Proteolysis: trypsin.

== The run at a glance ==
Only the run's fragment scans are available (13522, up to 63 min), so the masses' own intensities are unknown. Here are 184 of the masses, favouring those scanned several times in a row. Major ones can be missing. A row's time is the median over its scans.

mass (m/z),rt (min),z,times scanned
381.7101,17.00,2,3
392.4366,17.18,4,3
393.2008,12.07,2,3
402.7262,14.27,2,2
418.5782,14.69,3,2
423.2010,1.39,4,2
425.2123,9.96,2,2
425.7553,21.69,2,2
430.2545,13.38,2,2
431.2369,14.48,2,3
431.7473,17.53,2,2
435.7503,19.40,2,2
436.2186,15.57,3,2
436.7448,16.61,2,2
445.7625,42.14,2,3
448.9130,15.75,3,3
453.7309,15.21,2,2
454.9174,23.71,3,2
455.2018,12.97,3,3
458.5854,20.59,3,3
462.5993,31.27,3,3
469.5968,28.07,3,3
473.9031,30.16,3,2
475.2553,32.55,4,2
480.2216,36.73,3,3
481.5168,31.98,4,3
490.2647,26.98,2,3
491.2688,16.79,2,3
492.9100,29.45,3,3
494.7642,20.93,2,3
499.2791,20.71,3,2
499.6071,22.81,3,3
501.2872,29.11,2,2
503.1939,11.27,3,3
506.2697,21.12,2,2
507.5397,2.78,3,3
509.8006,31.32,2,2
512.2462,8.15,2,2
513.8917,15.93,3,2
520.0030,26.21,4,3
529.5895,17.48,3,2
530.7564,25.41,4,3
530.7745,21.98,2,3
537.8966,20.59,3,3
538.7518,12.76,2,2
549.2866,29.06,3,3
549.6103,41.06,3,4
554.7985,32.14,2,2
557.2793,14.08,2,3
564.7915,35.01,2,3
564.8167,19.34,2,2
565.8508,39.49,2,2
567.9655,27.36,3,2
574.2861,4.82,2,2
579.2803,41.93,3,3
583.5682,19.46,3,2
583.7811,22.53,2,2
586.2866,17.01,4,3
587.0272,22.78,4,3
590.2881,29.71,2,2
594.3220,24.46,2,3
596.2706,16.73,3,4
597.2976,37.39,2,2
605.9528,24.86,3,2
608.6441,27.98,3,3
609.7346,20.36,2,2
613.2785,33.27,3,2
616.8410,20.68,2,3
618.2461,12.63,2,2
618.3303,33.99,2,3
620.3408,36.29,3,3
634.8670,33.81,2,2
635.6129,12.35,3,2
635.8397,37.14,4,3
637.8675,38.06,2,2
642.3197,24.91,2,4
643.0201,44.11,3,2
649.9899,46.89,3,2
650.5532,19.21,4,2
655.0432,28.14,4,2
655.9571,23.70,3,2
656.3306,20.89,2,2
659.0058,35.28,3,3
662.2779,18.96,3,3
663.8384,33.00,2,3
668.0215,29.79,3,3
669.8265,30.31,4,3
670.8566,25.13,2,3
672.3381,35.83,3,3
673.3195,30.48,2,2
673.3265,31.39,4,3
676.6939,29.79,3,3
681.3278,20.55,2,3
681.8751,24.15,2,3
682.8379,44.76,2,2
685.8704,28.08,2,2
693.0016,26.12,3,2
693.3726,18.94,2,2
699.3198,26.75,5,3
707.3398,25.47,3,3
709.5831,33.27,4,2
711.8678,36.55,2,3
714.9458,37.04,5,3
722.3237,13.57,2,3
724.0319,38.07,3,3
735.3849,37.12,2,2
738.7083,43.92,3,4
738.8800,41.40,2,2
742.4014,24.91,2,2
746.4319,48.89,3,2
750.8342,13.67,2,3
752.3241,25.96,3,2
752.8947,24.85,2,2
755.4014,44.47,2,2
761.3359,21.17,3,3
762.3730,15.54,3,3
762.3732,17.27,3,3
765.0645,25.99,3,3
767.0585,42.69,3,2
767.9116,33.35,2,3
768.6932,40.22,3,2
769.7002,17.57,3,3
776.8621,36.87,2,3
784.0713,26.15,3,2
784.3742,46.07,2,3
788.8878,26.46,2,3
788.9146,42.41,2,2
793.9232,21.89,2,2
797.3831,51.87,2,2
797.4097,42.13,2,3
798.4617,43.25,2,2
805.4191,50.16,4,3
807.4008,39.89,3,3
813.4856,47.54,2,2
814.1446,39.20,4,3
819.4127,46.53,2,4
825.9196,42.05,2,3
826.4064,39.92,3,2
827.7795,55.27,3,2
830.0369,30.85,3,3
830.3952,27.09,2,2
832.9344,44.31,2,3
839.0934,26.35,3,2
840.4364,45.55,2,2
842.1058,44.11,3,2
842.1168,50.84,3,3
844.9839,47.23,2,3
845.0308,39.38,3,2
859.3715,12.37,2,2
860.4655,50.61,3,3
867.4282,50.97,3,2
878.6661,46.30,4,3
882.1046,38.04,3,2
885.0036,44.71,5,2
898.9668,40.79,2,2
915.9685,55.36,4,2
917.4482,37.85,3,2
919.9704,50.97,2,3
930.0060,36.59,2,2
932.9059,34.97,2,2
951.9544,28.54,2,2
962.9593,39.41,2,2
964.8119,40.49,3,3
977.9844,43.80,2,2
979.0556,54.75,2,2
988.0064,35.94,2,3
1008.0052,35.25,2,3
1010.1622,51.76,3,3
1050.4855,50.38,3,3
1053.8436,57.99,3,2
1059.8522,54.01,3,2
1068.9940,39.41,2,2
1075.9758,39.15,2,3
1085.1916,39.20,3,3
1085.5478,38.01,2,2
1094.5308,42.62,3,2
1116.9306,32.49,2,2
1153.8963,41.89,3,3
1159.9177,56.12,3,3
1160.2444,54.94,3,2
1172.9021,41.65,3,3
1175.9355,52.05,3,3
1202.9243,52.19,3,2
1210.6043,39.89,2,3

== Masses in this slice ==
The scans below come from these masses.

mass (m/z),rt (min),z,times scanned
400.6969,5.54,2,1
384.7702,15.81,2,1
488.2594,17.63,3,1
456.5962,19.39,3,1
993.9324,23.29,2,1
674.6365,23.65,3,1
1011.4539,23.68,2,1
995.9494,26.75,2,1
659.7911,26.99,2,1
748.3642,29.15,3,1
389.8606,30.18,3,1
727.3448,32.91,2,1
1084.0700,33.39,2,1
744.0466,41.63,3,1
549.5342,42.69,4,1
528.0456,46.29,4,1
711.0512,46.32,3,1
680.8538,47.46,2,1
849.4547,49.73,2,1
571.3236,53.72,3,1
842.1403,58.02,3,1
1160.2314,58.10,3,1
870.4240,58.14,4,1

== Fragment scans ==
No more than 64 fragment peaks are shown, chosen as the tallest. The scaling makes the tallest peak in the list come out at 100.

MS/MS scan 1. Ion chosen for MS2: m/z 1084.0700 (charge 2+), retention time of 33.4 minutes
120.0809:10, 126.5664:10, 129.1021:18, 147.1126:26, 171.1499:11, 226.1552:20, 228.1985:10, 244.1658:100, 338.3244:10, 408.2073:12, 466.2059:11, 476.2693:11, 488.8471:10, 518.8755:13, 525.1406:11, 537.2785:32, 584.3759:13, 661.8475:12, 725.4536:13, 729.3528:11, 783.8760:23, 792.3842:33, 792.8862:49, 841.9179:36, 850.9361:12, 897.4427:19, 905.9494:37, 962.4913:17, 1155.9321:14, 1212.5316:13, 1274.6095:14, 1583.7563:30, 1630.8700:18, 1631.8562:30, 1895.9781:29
Shortlist: {"VVNHSPQPQNVVFDVQIPK + a sodium ion in place of a proton (+21.982 Da) (site open)": "40%"}
Peak annotations:
120.08 F immonium
129.10 y1-H2O
147.11 y1
171.15 a2
226.16 y2-H2O
244.17 y2
537.28 b5
584.38 y5
783.88 b14-NH3^2
792.38 b14^2
792.89 b14^2 isotope
841.92 b15^2
850.94 y15-NH3^2
897.44 b16-NH3^2
905.95 b16^2
962.49 b17^2
1583.76 b14
1630.87 y14

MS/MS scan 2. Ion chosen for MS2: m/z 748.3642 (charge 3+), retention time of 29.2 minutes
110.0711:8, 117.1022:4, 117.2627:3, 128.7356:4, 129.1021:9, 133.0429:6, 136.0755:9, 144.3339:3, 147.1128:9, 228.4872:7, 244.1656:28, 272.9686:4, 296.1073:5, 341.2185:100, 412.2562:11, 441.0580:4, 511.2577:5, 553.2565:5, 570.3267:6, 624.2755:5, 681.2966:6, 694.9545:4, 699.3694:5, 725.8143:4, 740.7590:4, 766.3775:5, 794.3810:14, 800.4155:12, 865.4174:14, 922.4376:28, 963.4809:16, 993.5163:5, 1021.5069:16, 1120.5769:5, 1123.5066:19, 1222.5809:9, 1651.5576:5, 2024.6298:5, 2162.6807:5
Shortlist: {"GVHNSEGLAGVVC(cam)YTESAAPPK": "99%"}
Peak annotations:
110.07 H immonium
129.10 a2
133.04 C(cam) immonium
136.08 Y immonium
147.11 y1
244.17 y2
341.22 y3
412.26 y4
511.26 b11^2
553.26 y10-H2O^2
570.33 y6
624.28 b6
681.30 b7
699.37 y7
794.38 b8
800.42 y8
865.42 b9
922.44 b10
963.48 y9
993.52 a11
1021.51 b11
1120.58 b12
1123.51 y10
1222.58 y11

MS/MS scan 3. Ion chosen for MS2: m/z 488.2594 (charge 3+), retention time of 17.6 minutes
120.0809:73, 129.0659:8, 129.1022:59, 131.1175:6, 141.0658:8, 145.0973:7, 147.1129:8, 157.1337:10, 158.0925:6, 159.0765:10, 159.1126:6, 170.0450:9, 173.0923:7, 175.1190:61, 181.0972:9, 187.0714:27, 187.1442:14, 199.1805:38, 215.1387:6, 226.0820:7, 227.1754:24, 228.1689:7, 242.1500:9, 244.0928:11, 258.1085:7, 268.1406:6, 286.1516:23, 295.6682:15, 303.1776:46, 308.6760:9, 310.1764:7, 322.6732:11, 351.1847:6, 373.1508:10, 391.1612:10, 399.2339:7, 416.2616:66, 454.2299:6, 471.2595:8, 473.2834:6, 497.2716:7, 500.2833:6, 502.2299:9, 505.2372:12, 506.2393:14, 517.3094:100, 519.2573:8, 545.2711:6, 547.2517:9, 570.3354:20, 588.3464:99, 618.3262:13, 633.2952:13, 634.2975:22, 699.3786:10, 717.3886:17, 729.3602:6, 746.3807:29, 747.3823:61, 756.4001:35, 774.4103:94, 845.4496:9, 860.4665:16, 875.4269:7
Shortlist: {"VKENFAGEATLQR": "95%"}
Peak annotations:
120.08 F immonium
129.07 internal-AG
145.10 internal-AT-CO
158.09 y1-NH3
159.08 internal-GE-CO
173.09 internal-AT
175.12 y1
187.07 internal-GE
187.14 internal-TL-CO
215.14 internal-TL
226.08 internal-EN-H2O
228.17 b2
242.15 internal-LQ
244.09 internal-EN
258.11 internal-AGE
286.15 y2-NH3
303.18 y2
373.15 internal-ENF-H2O
391.16 internal-ENF
399.23 y3-NH3
416.26 y3
454.23 b4-NH3
471.26 b4
500.28 y4-NH3
517.31 y4
519.26 internal-KENF
545.27 y10-NH3^2
570.34 y5-H2O
588.35 y5
618.33 b5
699.38 y6-H2O
717.39 y6
729.36 b7-NH3
746.38 b7
756.40 y7-H2O
774.41 y7
845.45 y8
875.43 b8

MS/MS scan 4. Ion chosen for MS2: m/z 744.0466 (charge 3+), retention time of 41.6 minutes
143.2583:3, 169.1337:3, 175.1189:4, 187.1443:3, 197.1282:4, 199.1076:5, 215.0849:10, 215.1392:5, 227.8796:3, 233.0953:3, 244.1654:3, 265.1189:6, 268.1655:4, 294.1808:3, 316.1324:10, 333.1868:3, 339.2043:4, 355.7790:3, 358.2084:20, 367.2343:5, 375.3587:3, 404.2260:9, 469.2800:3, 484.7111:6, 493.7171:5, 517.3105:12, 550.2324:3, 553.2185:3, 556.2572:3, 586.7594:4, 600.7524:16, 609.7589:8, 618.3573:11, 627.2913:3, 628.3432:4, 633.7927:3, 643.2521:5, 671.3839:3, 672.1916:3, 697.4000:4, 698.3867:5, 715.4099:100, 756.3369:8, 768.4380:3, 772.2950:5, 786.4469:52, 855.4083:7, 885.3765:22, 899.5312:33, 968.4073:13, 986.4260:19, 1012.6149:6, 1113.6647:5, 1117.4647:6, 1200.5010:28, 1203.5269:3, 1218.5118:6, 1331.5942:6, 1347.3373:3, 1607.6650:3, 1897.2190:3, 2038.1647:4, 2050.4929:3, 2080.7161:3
Shortlist: {"LPQGC(cam)AEQ(deam)TMTLLAPTLAASR": "95%"}
Peak annotations:
175.12 y1
187.14 internal-TL-CO
197.13 internal-TL-H2O
199.11 internal-PT
215.08 internal-TM-H2O
215.14 internal-TL
233.10 internal-TM
333.19 y3
339.20 b3
358.21 y7^2
404.23 y4
517.31 y5
556.26 b5
618.36 y6
627.29 b6
643.25 internal-PQGC(cam)AE
697.40 y7-H2O
698.39 y7-NH3
715.41 y7
756.34 b7
768.44 y8-H2O
786.45 y8
885.38 b8
899.53 y9
968.41 b9-H2O
986.43 b9
1012.61 y10
1113.66 y11
1117.46 b10
1200.50 b11-H2O
1218.51 b11
1331.59 b12

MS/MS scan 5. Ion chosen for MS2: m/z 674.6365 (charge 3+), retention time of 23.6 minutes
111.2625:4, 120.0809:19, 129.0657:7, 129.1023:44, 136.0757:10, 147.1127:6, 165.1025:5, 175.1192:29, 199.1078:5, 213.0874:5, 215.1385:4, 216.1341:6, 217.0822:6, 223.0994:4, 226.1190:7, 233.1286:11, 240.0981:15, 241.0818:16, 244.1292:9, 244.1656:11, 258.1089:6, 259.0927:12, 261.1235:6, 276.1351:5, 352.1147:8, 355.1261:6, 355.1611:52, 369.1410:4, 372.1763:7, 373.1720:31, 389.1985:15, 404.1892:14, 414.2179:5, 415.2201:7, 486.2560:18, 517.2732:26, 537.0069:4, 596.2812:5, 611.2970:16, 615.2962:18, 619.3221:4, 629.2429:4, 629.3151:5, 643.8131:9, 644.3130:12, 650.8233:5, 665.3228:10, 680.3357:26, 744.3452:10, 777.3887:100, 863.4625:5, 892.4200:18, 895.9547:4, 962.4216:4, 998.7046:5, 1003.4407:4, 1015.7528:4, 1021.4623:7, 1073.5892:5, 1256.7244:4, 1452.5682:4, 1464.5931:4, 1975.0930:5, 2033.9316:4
Shortlist: {"(cam)-VSEIEEEQEDPYLNDR": "75%"}
Peak annotations:
129.10 a1
136.08 Y immonium
175.12 y1
213.09 internal-DP
216.13 a2
217.08 internal-SE
226.12 b2-H2O
233.13 internal-PY-CO
240.10 internal-EQ-H2O
241.08 internal-EE-H2O
244.13 b2
258.11 internal-EQ
259.09 internal-EE
261.12 internal-PY
355.16 b3-H2O
372.18 internal-EIE
373.17 b3
389.20 y6^2
404.19 y3
486.26 b4
517.27 y4
615.30 b5
680.34 y5
744.35 b6
777.39 y6
892.42 y7
1003.44 y8-H2O
1021.46 y8

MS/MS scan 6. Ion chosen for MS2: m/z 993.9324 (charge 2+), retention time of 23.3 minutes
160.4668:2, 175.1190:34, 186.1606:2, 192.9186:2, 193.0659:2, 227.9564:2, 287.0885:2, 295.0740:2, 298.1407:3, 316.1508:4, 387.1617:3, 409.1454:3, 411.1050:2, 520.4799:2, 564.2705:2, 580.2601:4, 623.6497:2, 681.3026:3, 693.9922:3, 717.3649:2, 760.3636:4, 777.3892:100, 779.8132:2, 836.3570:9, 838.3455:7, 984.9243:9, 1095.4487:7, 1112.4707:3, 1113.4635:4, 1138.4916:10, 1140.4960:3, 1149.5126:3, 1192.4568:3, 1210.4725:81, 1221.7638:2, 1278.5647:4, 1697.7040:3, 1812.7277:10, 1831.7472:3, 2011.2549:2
Shortlist: {"VSEIEEEQEDPYLNDR with a sodium ion in place of a proton (+21.982 Da) (unlocalised)": "90%"}
Peak annotations:
175.12 y1
298.14 b3-H2O
316.15 b3
387.16 y3-NH3
580.26 b5
760.36 y6-NH3
777.39 y6
779.81 y12^2
836.36 y13^2
838.35 b7
984.92 parent-H2O^2
1095.45 b9
1149.51 y9
1192.46 b10-H2O
1210.47 b10
1278.56 y10
1697.70 b14
1812.73 b15

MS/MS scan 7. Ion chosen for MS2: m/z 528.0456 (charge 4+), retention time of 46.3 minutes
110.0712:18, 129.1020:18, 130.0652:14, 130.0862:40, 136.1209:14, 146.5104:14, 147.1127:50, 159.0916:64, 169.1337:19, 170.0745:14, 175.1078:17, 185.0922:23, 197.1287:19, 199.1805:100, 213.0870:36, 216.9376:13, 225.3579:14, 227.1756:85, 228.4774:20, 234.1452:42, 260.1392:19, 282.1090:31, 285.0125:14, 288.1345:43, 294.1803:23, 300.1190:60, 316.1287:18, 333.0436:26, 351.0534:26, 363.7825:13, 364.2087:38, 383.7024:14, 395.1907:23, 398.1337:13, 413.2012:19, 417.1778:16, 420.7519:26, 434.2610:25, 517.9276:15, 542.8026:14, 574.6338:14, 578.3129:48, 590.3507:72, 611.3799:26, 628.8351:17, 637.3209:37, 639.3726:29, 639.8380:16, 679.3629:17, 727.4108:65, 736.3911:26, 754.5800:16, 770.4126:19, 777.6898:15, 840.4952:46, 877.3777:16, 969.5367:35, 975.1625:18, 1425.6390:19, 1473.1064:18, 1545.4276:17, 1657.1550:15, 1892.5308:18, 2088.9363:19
Shortlist: {"LLLPDSLTTWEIHGVSLSK": "99%"}
Peak annotations:
110.07 H immonium
129.10 y1-H2O
130.09 y1-NH3
147.11 y1
159.09 W immonium
185.09 internal-PD-CO
199.18 a2
213.09 internal-PD
227.18 b2
234.15 y2
260.14 internal-TW-CO
282.11 internal-PDS-H2O
288.13 internal-TW
300.12 internal-PDS
316.13 internal-WE
364.21 y7^2
413.20 internal-LPDS
417.18 internal-TWE
420.75 y8^2
434.26 y4
578.31 y10^2
590.35 y6
611.38 a6
628.84 y11^2
639.37 b6
679.36 y12^2
727.41 y7
770.41 y14-H2O^2
840.50 y8
969.54 y9

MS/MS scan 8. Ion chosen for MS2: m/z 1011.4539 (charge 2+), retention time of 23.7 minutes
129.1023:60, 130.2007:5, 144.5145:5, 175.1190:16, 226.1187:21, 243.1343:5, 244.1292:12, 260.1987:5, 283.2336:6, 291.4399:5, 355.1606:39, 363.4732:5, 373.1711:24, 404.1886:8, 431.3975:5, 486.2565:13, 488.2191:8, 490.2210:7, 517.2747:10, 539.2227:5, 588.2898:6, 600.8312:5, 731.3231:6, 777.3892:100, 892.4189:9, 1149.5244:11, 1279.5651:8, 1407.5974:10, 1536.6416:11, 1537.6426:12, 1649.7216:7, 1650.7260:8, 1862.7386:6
Compared with scan 6, this peptide measures about 35.04 Da heavier. The peaks in common include that scan's y1, y6 and y9.
Shortlist: {"(cam)-VSEIEEEQEDPYLNDR": "70%"}
Peak annotations:
129.10 a1
175.12 y1
226.12 b2-H2O
243.13 internal-EI
244.13 b2
355.16 b3-H2O
373.17 b3
404.19 y3
486.26 b4
517.27 y4
777.39 y6
892.42 y7
1149.52 y9
1407.60 y11
1536.64 y12
1537.64 y12 isotope
1649.72 y13
1650.73 y13 isotope

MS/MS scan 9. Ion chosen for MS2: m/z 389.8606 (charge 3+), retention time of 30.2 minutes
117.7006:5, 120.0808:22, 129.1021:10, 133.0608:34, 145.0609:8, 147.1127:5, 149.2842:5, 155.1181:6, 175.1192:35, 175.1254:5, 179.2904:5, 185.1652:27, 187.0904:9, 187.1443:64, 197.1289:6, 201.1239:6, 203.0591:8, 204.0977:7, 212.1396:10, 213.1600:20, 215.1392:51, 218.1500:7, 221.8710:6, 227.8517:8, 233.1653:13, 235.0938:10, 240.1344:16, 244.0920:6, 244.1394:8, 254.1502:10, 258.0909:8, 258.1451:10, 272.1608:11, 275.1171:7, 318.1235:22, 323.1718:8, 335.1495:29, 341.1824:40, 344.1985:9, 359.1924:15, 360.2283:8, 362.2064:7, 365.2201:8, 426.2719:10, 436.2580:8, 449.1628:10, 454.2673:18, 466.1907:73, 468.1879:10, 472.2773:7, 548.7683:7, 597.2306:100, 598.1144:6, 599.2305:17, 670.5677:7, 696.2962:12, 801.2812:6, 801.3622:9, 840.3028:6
Shortlist: {"TLGSIVMMC(cam)R": "99%"}
Peak annotations:
145.06 internal-GS
175.12 y1
185.17 internal-IV-CO
187.14 a2
197.13 b2-H2O
201.12 internal-SI
213.16 internal-IV
215.14 b2
240.13 internal-LGS-H2O
254.15 b3-H2O
258.15 internal-LGS
272.16 b3
318.12 y2-NH3
335.15 y2
341.18 b4-H2O
344.20 internal-IVM
359.19 b4
449.16 y3-NH3
454.27 b5-H2O
466.19 y3
472.28 b5
597.23 y4
696.30 y5

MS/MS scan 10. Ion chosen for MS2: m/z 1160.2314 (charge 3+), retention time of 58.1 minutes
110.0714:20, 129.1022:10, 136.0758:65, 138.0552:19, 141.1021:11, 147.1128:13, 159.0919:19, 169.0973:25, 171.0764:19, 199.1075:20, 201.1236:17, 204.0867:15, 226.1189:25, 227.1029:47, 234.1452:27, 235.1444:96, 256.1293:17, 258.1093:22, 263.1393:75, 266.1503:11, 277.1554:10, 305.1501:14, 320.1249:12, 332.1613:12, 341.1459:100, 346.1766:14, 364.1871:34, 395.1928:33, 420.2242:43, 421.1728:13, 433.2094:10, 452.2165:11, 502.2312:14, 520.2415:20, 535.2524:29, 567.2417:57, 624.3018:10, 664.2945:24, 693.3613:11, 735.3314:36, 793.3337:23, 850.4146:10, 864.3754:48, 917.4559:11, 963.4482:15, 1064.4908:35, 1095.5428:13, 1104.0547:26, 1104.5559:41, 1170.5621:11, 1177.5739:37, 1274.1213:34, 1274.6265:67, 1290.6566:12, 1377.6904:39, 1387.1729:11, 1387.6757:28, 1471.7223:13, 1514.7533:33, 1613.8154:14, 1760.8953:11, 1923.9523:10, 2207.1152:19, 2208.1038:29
Shortlist: {"YVTSSPAPEPQDPSVYFVHSILTVAEEDWSK": "99%"}
Peak annotations:
110.07 H immonium
129.10 y1-H2O
136.08 Y immonium
141.10 internal-PA-CO
147.11 y1
159.09 W immonium
169.10 internal-PA
199.11 internal-PE-CO
201.12 internal-VT
226.12 internal-PQ
227.10 internal-PE
234.15 y2
235.14 a2
256.13 internal-SPA
263.14 b2
266.15 internal-PAP
341.15 internal-PQD
346.18 b3-H2O
364.19 b3
395.19 internal-PAPE
420.22 y3
433.21 b4-H2O
452.22 internal-PEPQ
520.24 b5-H2O
535.25 y4
567.24 internal-PEPQD
624.30 internal-PQDPSV
664.29 y5
693.36 internal-PSVYFV
793.33 y6
864.38 y7
963.45 y8
1064.49 y9
1095.54 y19-NH3^2
1104.05 y19^2
1104.56 y19^2 isotope
1177.57 y10
1274.12 y22^2
1274.63 y22^2 isotope
1290.66 y11
1377.69 y12
1387.17 y24^2
1387.68 y24^2 isotope
1514.75 y13
1613.82 y14
1760.90 y15
1923.95 y16
2207.12 y19
2208.10 y19 isotope

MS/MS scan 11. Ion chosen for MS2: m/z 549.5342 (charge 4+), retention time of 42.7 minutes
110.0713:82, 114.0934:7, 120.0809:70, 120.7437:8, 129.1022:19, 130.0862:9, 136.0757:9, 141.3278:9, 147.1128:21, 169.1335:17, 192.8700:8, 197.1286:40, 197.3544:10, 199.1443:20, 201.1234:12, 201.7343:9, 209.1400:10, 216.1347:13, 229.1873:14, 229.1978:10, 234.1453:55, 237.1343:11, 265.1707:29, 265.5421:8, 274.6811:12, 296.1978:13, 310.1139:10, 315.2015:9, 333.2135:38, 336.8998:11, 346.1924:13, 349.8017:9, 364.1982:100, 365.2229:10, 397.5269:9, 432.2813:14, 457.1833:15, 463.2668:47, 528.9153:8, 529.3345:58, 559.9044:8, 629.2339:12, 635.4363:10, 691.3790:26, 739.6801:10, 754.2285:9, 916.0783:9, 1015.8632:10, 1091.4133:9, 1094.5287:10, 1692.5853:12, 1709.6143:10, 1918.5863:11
Shortlist: {"(+26)-SLHVLDTFDGHFDGVPVVSK": "40%"}
Peak annotations:
110.07 H immonium
120.08 F immonium
129.10 y1-H2O
130.09 y1-NH3
147.11 y1
169.13 internal-VP-CO
197.13 internal-VP
199.14 a2
209.14 internal-HV-CO
216.13 y2-H2O
234.15 y2
237.13 internal-HV
265.17 y5^2
296.20 internal-VPV
310.11 internal-DGH
315.20 y3-H2O
333.21 y3
346.19 b6^2
364.20 b3
432.28 y4
457.18 internal-FDGH
463.27 b4
529.33 y5
691.38 b6

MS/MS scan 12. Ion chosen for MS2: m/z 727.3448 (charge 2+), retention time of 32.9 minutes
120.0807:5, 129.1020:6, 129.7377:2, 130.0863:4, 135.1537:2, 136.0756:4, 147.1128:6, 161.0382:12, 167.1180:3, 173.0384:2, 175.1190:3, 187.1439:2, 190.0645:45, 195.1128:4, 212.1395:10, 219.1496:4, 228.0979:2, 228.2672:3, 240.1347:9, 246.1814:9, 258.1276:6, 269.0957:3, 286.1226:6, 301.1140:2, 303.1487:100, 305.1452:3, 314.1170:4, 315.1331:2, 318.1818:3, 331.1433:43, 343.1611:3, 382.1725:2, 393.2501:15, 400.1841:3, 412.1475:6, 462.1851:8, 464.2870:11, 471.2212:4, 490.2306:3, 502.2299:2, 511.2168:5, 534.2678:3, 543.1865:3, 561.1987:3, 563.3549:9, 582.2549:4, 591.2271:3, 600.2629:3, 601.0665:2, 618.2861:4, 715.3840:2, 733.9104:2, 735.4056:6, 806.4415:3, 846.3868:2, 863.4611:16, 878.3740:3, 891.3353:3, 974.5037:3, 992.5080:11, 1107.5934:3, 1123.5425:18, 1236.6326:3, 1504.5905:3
Shortlist: {"(cam)-C(cam)LMEGAGDVAFVK": "65%"}
Peak annotations:
120.08 F immonium
129.10 y1-H2O
130.09 y1-NH3
147.11 y1
190.06 a1
246.18 y2
301.11 internal-GAGD
303.15 a2
318.18 internal-VAF
331.14 b2
343.16 internal-AGDV
393.25 y3
462.19 b3
464.29 y4
563.35 y5
591.23 b4
735.41 y7
806.44 y8
863.46 y9
891.34 b8
974.50 y10-H2O
992.51 y10
1123.54 y11
1236.63 y12

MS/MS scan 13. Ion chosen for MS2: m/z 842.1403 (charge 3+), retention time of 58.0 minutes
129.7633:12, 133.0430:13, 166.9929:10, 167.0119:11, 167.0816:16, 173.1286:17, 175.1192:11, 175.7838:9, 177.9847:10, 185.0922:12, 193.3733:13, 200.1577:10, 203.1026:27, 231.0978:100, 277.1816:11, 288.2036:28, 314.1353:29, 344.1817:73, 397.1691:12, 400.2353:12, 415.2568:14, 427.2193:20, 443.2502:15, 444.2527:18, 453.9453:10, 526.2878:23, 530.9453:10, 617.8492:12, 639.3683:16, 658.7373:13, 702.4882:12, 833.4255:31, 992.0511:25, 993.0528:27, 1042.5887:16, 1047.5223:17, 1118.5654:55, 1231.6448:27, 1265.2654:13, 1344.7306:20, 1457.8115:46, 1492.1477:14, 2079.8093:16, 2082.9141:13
Shortlist: {"TELVVPSELVLLLAVDKWSQER": "99%"}
Peak annotations:
167.08 internal-PS-H2O
175.12 y1
185.09 internal-PS
203.10 a2
231.10 b2
314.14 internal-PSE
344.18 b3
415.26 a4
427.22 internal-PSEL
443.25 b4
526.29 internal-PSELV
639.37 b6
833.43 y6
992.05 y17^2
1047.52 y8
1118.57 y9
1231.64 y10
1344.73 y11
1457.81 y12

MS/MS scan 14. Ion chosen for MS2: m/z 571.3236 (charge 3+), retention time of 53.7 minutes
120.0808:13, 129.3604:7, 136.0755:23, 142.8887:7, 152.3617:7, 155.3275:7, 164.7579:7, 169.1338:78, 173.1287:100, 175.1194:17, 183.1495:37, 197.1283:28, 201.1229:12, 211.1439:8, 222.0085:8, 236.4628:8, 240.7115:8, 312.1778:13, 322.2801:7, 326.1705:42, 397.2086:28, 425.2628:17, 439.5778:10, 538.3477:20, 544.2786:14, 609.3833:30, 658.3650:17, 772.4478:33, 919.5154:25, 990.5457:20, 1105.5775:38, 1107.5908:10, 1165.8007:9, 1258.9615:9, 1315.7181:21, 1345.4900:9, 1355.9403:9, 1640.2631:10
Shortlist: {"SIPVPLDAFYALIHR": "99%"}
Peak annotations:
120.08 F immonium
136.08 Y immonium
169.13 internal-PV-CO
173.13 a2
175.12 y1
183.15 internal-IP-CO
197.13 internal-PV
201.12 b2
211.14 internal-IP
312.18 y2
326.17 internal-PLD
397.21 internal-PLDA
425.26 y3
538.35 y4
544.28 internal-PLDAF
609.38 y5
658.37 y11^2
772.45 y6
919.52 y7
990.55 y8
1105.58 y9
1315.72 y11

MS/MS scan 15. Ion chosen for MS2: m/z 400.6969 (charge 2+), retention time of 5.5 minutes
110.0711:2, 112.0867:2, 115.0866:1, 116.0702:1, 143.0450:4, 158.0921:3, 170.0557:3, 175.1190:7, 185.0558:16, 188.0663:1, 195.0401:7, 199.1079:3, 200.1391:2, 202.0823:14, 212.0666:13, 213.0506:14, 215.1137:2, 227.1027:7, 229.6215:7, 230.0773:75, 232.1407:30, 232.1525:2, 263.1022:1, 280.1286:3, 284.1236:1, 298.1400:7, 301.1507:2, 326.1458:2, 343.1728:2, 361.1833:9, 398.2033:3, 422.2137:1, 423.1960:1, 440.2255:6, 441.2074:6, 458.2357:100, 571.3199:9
Shortlist: {"DNIPEGR": "99%"}
Peak annotations:
112.09 R-NH3 immonium
158.09 y1-NH3
175.12 y1
199.11 internal-PE-CO
202.08 a2
212.07 b2-H2O
213.05 b2-NH3
215.11 y2-NH3
227.10 internal-PE
229.62 y4^2
230.08 b2
232.14 y2
284.12 internal-PEG
343.17 y3-H2O
361.18 y3
440.23 y4-H2O
441.21 y4-NH3
458.24 y4
571.32 y5

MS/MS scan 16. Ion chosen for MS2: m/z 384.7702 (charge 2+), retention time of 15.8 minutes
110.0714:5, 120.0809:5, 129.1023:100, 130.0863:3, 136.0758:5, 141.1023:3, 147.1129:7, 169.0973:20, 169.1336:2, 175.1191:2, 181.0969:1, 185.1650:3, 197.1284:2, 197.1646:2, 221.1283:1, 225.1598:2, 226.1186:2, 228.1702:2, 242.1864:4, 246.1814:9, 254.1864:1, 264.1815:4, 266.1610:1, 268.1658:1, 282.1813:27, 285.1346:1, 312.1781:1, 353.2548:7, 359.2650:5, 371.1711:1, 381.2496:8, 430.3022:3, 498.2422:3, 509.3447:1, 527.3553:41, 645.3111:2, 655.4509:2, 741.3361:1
Shortlist: {"LKPAIVK": "99%"}
Peak annotations:
129.10 y1-H2O
130.09 y1-NH3
147.11 y1
197.13 b4-NH3^2
225.16 b2-NH3
228.17 y2-H2O
242.19 b2
246.18 y2
264.18 y5^2
282.18 internal-PAI
359.27 y3
381.25 internal-PAIV
430.30 y4
527.36 y5
655.45 y6

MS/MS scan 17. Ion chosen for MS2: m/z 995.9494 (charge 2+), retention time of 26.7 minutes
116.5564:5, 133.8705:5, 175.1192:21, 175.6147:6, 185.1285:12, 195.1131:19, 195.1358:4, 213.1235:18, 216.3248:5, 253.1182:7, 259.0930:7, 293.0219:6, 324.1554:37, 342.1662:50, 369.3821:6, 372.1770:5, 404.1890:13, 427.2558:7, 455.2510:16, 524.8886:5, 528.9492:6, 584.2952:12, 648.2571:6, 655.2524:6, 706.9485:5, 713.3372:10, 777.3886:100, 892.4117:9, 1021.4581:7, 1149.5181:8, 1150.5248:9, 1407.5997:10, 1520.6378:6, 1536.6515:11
Compared with scan 6, the neutral mass is about 4.03 Da heavier. Recurring here: that scan's y1, y6 and y9. Moved by the same mass: scan 6's b5 to 584.30.
Shortlist: {"(+26)-VSEIEEEQEDPYLNDR": "90%"}
Peak annotations:
175.12 y1
185.13 a2
195.11 b2-H2O
213.12 b2
259.09 internal-EE
324.16 b3-H2O
342.17 b3
372.18 internal-EIE
404.19 y3
427.26 a4
455.25 b4
584.30 b5
713.34 b6
777.39 y6
892.41 y7
1021.46 y8
1149.52 y9
1150.52 y9 isotope
1407.60 y11
1536.65 y12

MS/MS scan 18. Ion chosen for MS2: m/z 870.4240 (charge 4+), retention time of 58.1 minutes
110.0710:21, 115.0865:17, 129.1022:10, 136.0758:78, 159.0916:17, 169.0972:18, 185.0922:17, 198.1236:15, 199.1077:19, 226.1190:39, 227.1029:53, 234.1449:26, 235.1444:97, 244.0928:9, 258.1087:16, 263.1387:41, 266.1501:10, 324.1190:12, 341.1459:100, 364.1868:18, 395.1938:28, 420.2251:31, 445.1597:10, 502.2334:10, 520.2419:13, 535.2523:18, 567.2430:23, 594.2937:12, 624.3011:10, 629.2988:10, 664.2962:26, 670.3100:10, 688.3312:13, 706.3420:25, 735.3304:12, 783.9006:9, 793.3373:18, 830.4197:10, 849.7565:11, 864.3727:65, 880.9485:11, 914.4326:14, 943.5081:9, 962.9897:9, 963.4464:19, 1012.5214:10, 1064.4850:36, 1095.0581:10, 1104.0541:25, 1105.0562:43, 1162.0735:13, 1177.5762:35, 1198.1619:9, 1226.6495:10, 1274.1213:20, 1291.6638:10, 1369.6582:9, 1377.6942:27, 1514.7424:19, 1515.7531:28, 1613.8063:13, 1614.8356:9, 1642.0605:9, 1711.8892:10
Same neutral mass as scan 10, at another charge and at about the same time. The peaks in common include that scan's y8, y9, y10, y12, y13, y14, y19^2 and y22^2.
Shortlist: {"YVTSSPAPEPQDPSVYFVHSILTVAEEDWSK": "99%"}
Peak annotations:
110.07 H immonium
129.10 y1-H2O
136.08 Y immonium
159.09 W immonium
169.10 internal-PA
185.09 internal-SP
198.12 internal-PQ-CO
199.11 internal-PE-CO
226.12 internal-PQ
227.10 internal-PE
234.14 y2
235.14 a2
244.09 internal-QD
263.14 b2
266.15 internal-PAP
341.15 internal-PQD
364.19 b3
395.19 internal-PAPE
420.23 y3
445.16 internal-AEED
520.24 b5-H2O
535.25 y4
567.24 internal-PEPQD
594.29 internal-PSVYF
624.30 internal-PQDPSV
664.30 y5
688.33 b7-H2O
706.34 b7
793.34 y6
849.76 y22^3
864.37 y7
880.95 y15^2
914.43 b9-H2O
963.45 y8
1064.49 y9
1095.06 y19-H2O^2
1104.05 y19^2
1177.58 y10
1274.12 y22^2
1377.69 y12
1514.74 y13
1515.75 y13 isotope
1613.81 y14

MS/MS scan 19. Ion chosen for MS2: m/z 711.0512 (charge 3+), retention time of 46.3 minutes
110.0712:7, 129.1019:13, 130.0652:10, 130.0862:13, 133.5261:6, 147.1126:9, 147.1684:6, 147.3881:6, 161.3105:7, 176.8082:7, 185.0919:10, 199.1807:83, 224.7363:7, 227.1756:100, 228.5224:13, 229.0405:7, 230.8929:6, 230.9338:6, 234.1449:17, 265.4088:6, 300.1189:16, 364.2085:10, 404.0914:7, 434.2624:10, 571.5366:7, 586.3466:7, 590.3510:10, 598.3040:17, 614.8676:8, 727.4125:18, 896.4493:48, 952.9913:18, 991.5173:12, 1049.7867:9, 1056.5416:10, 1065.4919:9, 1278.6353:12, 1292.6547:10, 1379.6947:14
Compared with scan 7, the neutral mass is about 21.98 Da heavier. Recurring here: that scan's b2, y1, y2, y4, y6, y7 and y7^2. Moved by the same mass: scan 7's y9 to 991.52.
Shortlist: {"LLLPDSLTTWEIHGVSLSK + a sodium ion in place of a proton (+21.982 Da) (site open)": "90%"}
Peak annotations:
110.07 H immonium
129.10 y1-H2O
130.09 y1-NH3
147.11 y1
199.18 a2
227.18 b2
234.14 y2
300.12 internal-PDS
364.21 y7^2
434.26 y4
590.35 y6
727.41 y7
896.45 y16^2
952.99 y17^2
991.52 y9
1278.64 y11
1379.69 y12

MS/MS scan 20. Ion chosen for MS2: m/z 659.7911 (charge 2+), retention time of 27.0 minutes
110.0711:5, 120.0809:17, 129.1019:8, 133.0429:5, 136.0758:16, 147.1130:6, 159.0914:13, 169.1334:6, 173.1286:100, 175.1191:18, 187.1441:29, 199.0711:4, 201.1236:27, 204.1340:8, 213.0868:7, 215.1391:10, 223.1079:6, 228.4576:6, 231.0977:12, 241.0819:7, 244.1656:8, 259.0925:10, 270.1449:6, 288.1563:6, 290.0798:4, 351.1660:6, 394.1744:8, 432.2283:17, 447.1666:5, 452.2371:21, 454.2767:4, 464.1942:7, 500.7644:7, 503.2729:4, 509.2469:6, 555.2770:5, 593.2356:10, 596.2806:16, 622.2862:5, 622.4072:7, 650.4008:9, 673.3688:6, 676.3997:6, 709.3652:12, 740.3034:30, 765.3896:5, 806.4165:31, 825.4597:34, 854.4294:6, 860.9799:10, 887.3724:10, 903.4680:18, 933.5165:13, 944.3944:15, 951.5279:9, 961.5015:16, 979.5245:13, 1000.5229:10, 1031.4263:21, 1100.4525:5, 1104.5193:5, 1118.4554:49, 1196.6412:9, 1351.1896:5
Shortlist: {"SISSGFFEC(cam)ER": "99%"}
Peak annotations:
120.08 F immonium
133.04 C(cam) immonium
173.13 a2
175.12 y1
201.12 b2
270.14 b3-H2O
288.16 b3
447.17 y3-NH3
464.19 y3
593.24 y4
740.30 y5
887.37 y6
944.39 y7
1031.43 y8
1100.45 y9-H2O
1118.46 y9
Further peaks fit a co-eluting peptide: EEAPSLRPVPPPISGGGYR (3+), giving b2 259.09, y5 509.25, y6 596.28, y7 709.37, y8 806.42, y9 903.47, b9 979.52, y10 1000.52, y12 1196.64

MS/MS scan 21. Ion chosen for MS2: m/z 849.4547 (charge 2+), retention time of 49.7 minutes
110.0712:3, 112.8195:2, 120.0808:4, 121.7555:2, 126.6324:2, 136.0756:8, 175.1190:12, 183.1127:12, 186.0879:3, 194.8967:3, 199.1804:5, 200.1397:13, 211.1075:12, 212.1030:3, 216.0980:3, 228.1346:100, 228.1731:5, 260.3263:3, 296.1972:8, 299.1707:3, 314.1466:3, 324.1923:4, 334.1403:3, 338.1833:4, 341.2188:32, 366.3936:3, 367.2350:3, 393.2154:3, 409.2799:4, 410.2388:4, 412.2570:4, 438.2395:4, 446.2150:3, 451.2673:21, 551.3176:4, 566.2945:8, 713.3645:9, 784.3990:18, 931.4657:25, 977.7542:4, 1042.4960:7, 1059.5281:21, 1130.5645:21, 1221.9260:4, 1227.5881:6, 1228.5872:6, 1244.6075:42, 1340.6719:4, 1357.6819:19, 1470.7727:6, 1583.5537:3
Shortlist: {"LNLLNAQFAFDLYR": "99%"}
Peak annotations:
120.08 F immonium
136.08 Y immonium
175.12 y1
186.09 internal-NA
200.14 a2
211.11 b2-NH3
228.13 b2
299.17 internal-LNA
314.15 internal-NAQ
324.19 b3-NH3
334.14 internal-AFD
338.18 y2
341.22 b3
412.26 internal-LLNA
451.27 y3
551.32 b5-NH3
566.29 y4
713.36 y5
784.40 y6
931.47 y7
1042.50 y8-NH3
1059.53 y8
1130.56 y9
1227.59 y10-NH3
1228.59 y10-NH3 isotope
1244.61 y10
1340.67 y11-NH3
1357.68 y11
1470.77 y12

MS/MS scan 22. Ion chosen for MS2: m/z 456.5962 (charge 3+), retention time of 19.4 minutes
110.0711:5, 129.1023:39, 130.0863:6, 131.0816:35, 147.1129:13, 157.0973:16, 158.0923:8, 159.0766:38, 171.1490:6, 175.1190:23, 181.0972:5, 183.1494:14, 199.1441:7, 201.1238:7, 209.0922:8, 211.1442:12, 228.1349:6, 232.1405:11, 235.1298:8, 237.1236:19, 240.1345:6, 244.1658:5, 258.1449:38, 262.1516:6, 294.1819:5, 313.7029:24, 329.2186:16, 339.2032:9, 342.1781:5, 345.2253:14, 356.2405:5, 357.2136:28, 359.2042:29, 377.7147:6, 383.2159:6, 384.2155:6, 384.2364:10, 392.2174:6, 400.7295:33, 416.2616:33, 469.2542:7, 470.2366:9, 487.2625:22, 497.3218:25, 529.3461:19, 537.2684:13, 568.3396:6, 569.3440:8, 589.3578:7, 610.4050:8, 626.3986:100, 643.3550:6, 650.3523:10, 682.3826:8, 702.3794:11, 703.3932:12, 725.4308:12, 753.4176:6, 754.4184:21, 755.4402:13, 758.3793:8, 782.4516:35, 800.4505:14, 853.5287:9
Shortlist: {"RQVLLN(deam)GVQPSR": "99%"}
Peak annotations:
158.09 y1-NH3
175.12 y1
235.13 y4-H2O^2
262.15 y2
342.18 y3-NH3
356.24 a3
359.20 y3
383.22 b7-NH3^2
384.24 b3
469.25 y4-H2O
470.24 y4-NH3
487.26 y4
497.32 b4
610.41 b5
643.36 y6
725.43 b6
758.38 y7
782.45 b7

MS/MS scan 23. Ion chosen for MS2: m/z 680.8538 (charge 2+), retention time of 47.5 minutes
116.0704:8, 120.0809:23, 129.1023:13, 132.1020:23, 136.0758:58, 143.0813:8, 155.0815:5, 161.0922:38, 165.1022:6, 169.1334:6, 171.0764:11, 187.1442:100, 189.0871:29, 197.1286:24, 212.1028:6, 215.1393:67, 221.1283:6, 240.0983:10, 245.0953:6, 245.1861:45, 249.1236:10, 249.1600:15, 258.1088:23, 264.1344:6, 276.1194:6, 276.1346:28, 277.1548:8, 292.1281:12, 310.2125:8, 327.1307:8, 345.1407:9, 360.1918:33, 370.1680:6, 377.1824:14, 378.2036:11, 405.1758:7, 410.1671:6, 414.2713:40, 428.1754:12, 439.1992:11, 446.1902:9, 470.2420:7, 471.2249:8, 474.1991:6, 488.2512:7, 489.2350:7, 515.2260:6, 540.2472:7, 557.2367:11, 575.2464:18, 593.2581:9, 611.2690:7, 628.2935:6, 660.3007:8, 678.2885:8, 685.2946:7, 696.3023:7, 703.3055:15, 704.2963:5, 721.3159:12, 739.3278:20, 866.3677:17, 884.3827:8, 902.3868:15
Shortlist: {"TSSSTFQYITLL": "99%"}
Peak annotations:
120.08 F immonium
132.10 y1
136.08 Y immonium
161.09 a2
171.08 b2-H2O
189.09 b2
245.19 y2
258.11 b3-H2O
276.12 b3
345.14 b4-H2O
360.19 internal-YIT-H2O
377.18 internal-TFQ
378.20 internal-YIT
439.20 internal-FQY
446.19 b5-H2O
540.25 internal-TFQY
593.26 b6-H2O
611.27 b6
721.32 b7-H2O
739.33 b7
884.38 b8-H2O
902.39 b8

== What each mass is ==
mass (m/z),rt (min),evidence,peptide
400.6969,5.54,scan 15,DNIPEGR
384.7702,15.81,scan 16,LKPAIVK
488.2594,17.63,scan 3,VKENFAGEATLQR
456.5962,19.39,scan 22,RQVLLN(deam)GVQPSR
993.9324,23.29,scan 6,VSEIEEEQEDPYLNDR with a sodium ion in place of a proton (+21.982 Da); the site is not settled
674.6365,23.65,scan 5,(cam)-VSEIEEEQEDPYLNDR (uncertain)
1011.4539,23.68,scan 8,(cam)-VSEIEEEQEDPYLNDR (uncertain)
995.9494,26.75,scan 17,(+26)-VSEIEEEQEDPYLNDR
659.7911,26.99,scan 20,SISSGFFEC(cam)ER
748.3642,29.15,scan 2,GVHNSEGLAGVVC(cam)YTESAAPPK
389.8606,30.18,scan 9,TLGSIVMMC(cam)R
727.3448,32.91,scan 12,(cam)-C(cam)LMEGAGDVAFVK (uncertain)
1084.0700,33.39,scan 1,VVNHSPQPQNVVFDVQIPK with a sodium ion in place of a proton (+21.982 Da) (unlocalised) (only a guess)
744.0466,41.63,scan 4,LPQGC(cam)AEQ(deam)TMTLLAPTLAASR
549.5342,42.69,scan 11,(+26)-SLHVLDTFDGHFDGVPVVSK (only a guess)
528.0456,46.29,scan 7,LLLPDSLTTWEIHGVSLSK
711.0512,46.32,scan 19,LLLPDSLTTWEIHGVSLSK with a sodium ion in place of a proton (+21.982 Da); the site is not settled
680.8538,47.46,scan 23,TSSSTFQYITLL
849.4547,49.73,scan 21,LNLLNAQFAFDLYR
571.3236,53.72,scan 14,SIPVPLDAFYALIHR
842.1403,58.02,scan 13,TELVVPSELVLLLAVDKWSQER
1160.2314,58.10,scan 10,YVTSSPAPEPQDPSVYFVHSILTVAEEDWSK
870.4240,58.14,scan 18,YVTSSPAPEPQDPSVYFVHSILTVAEEDWSK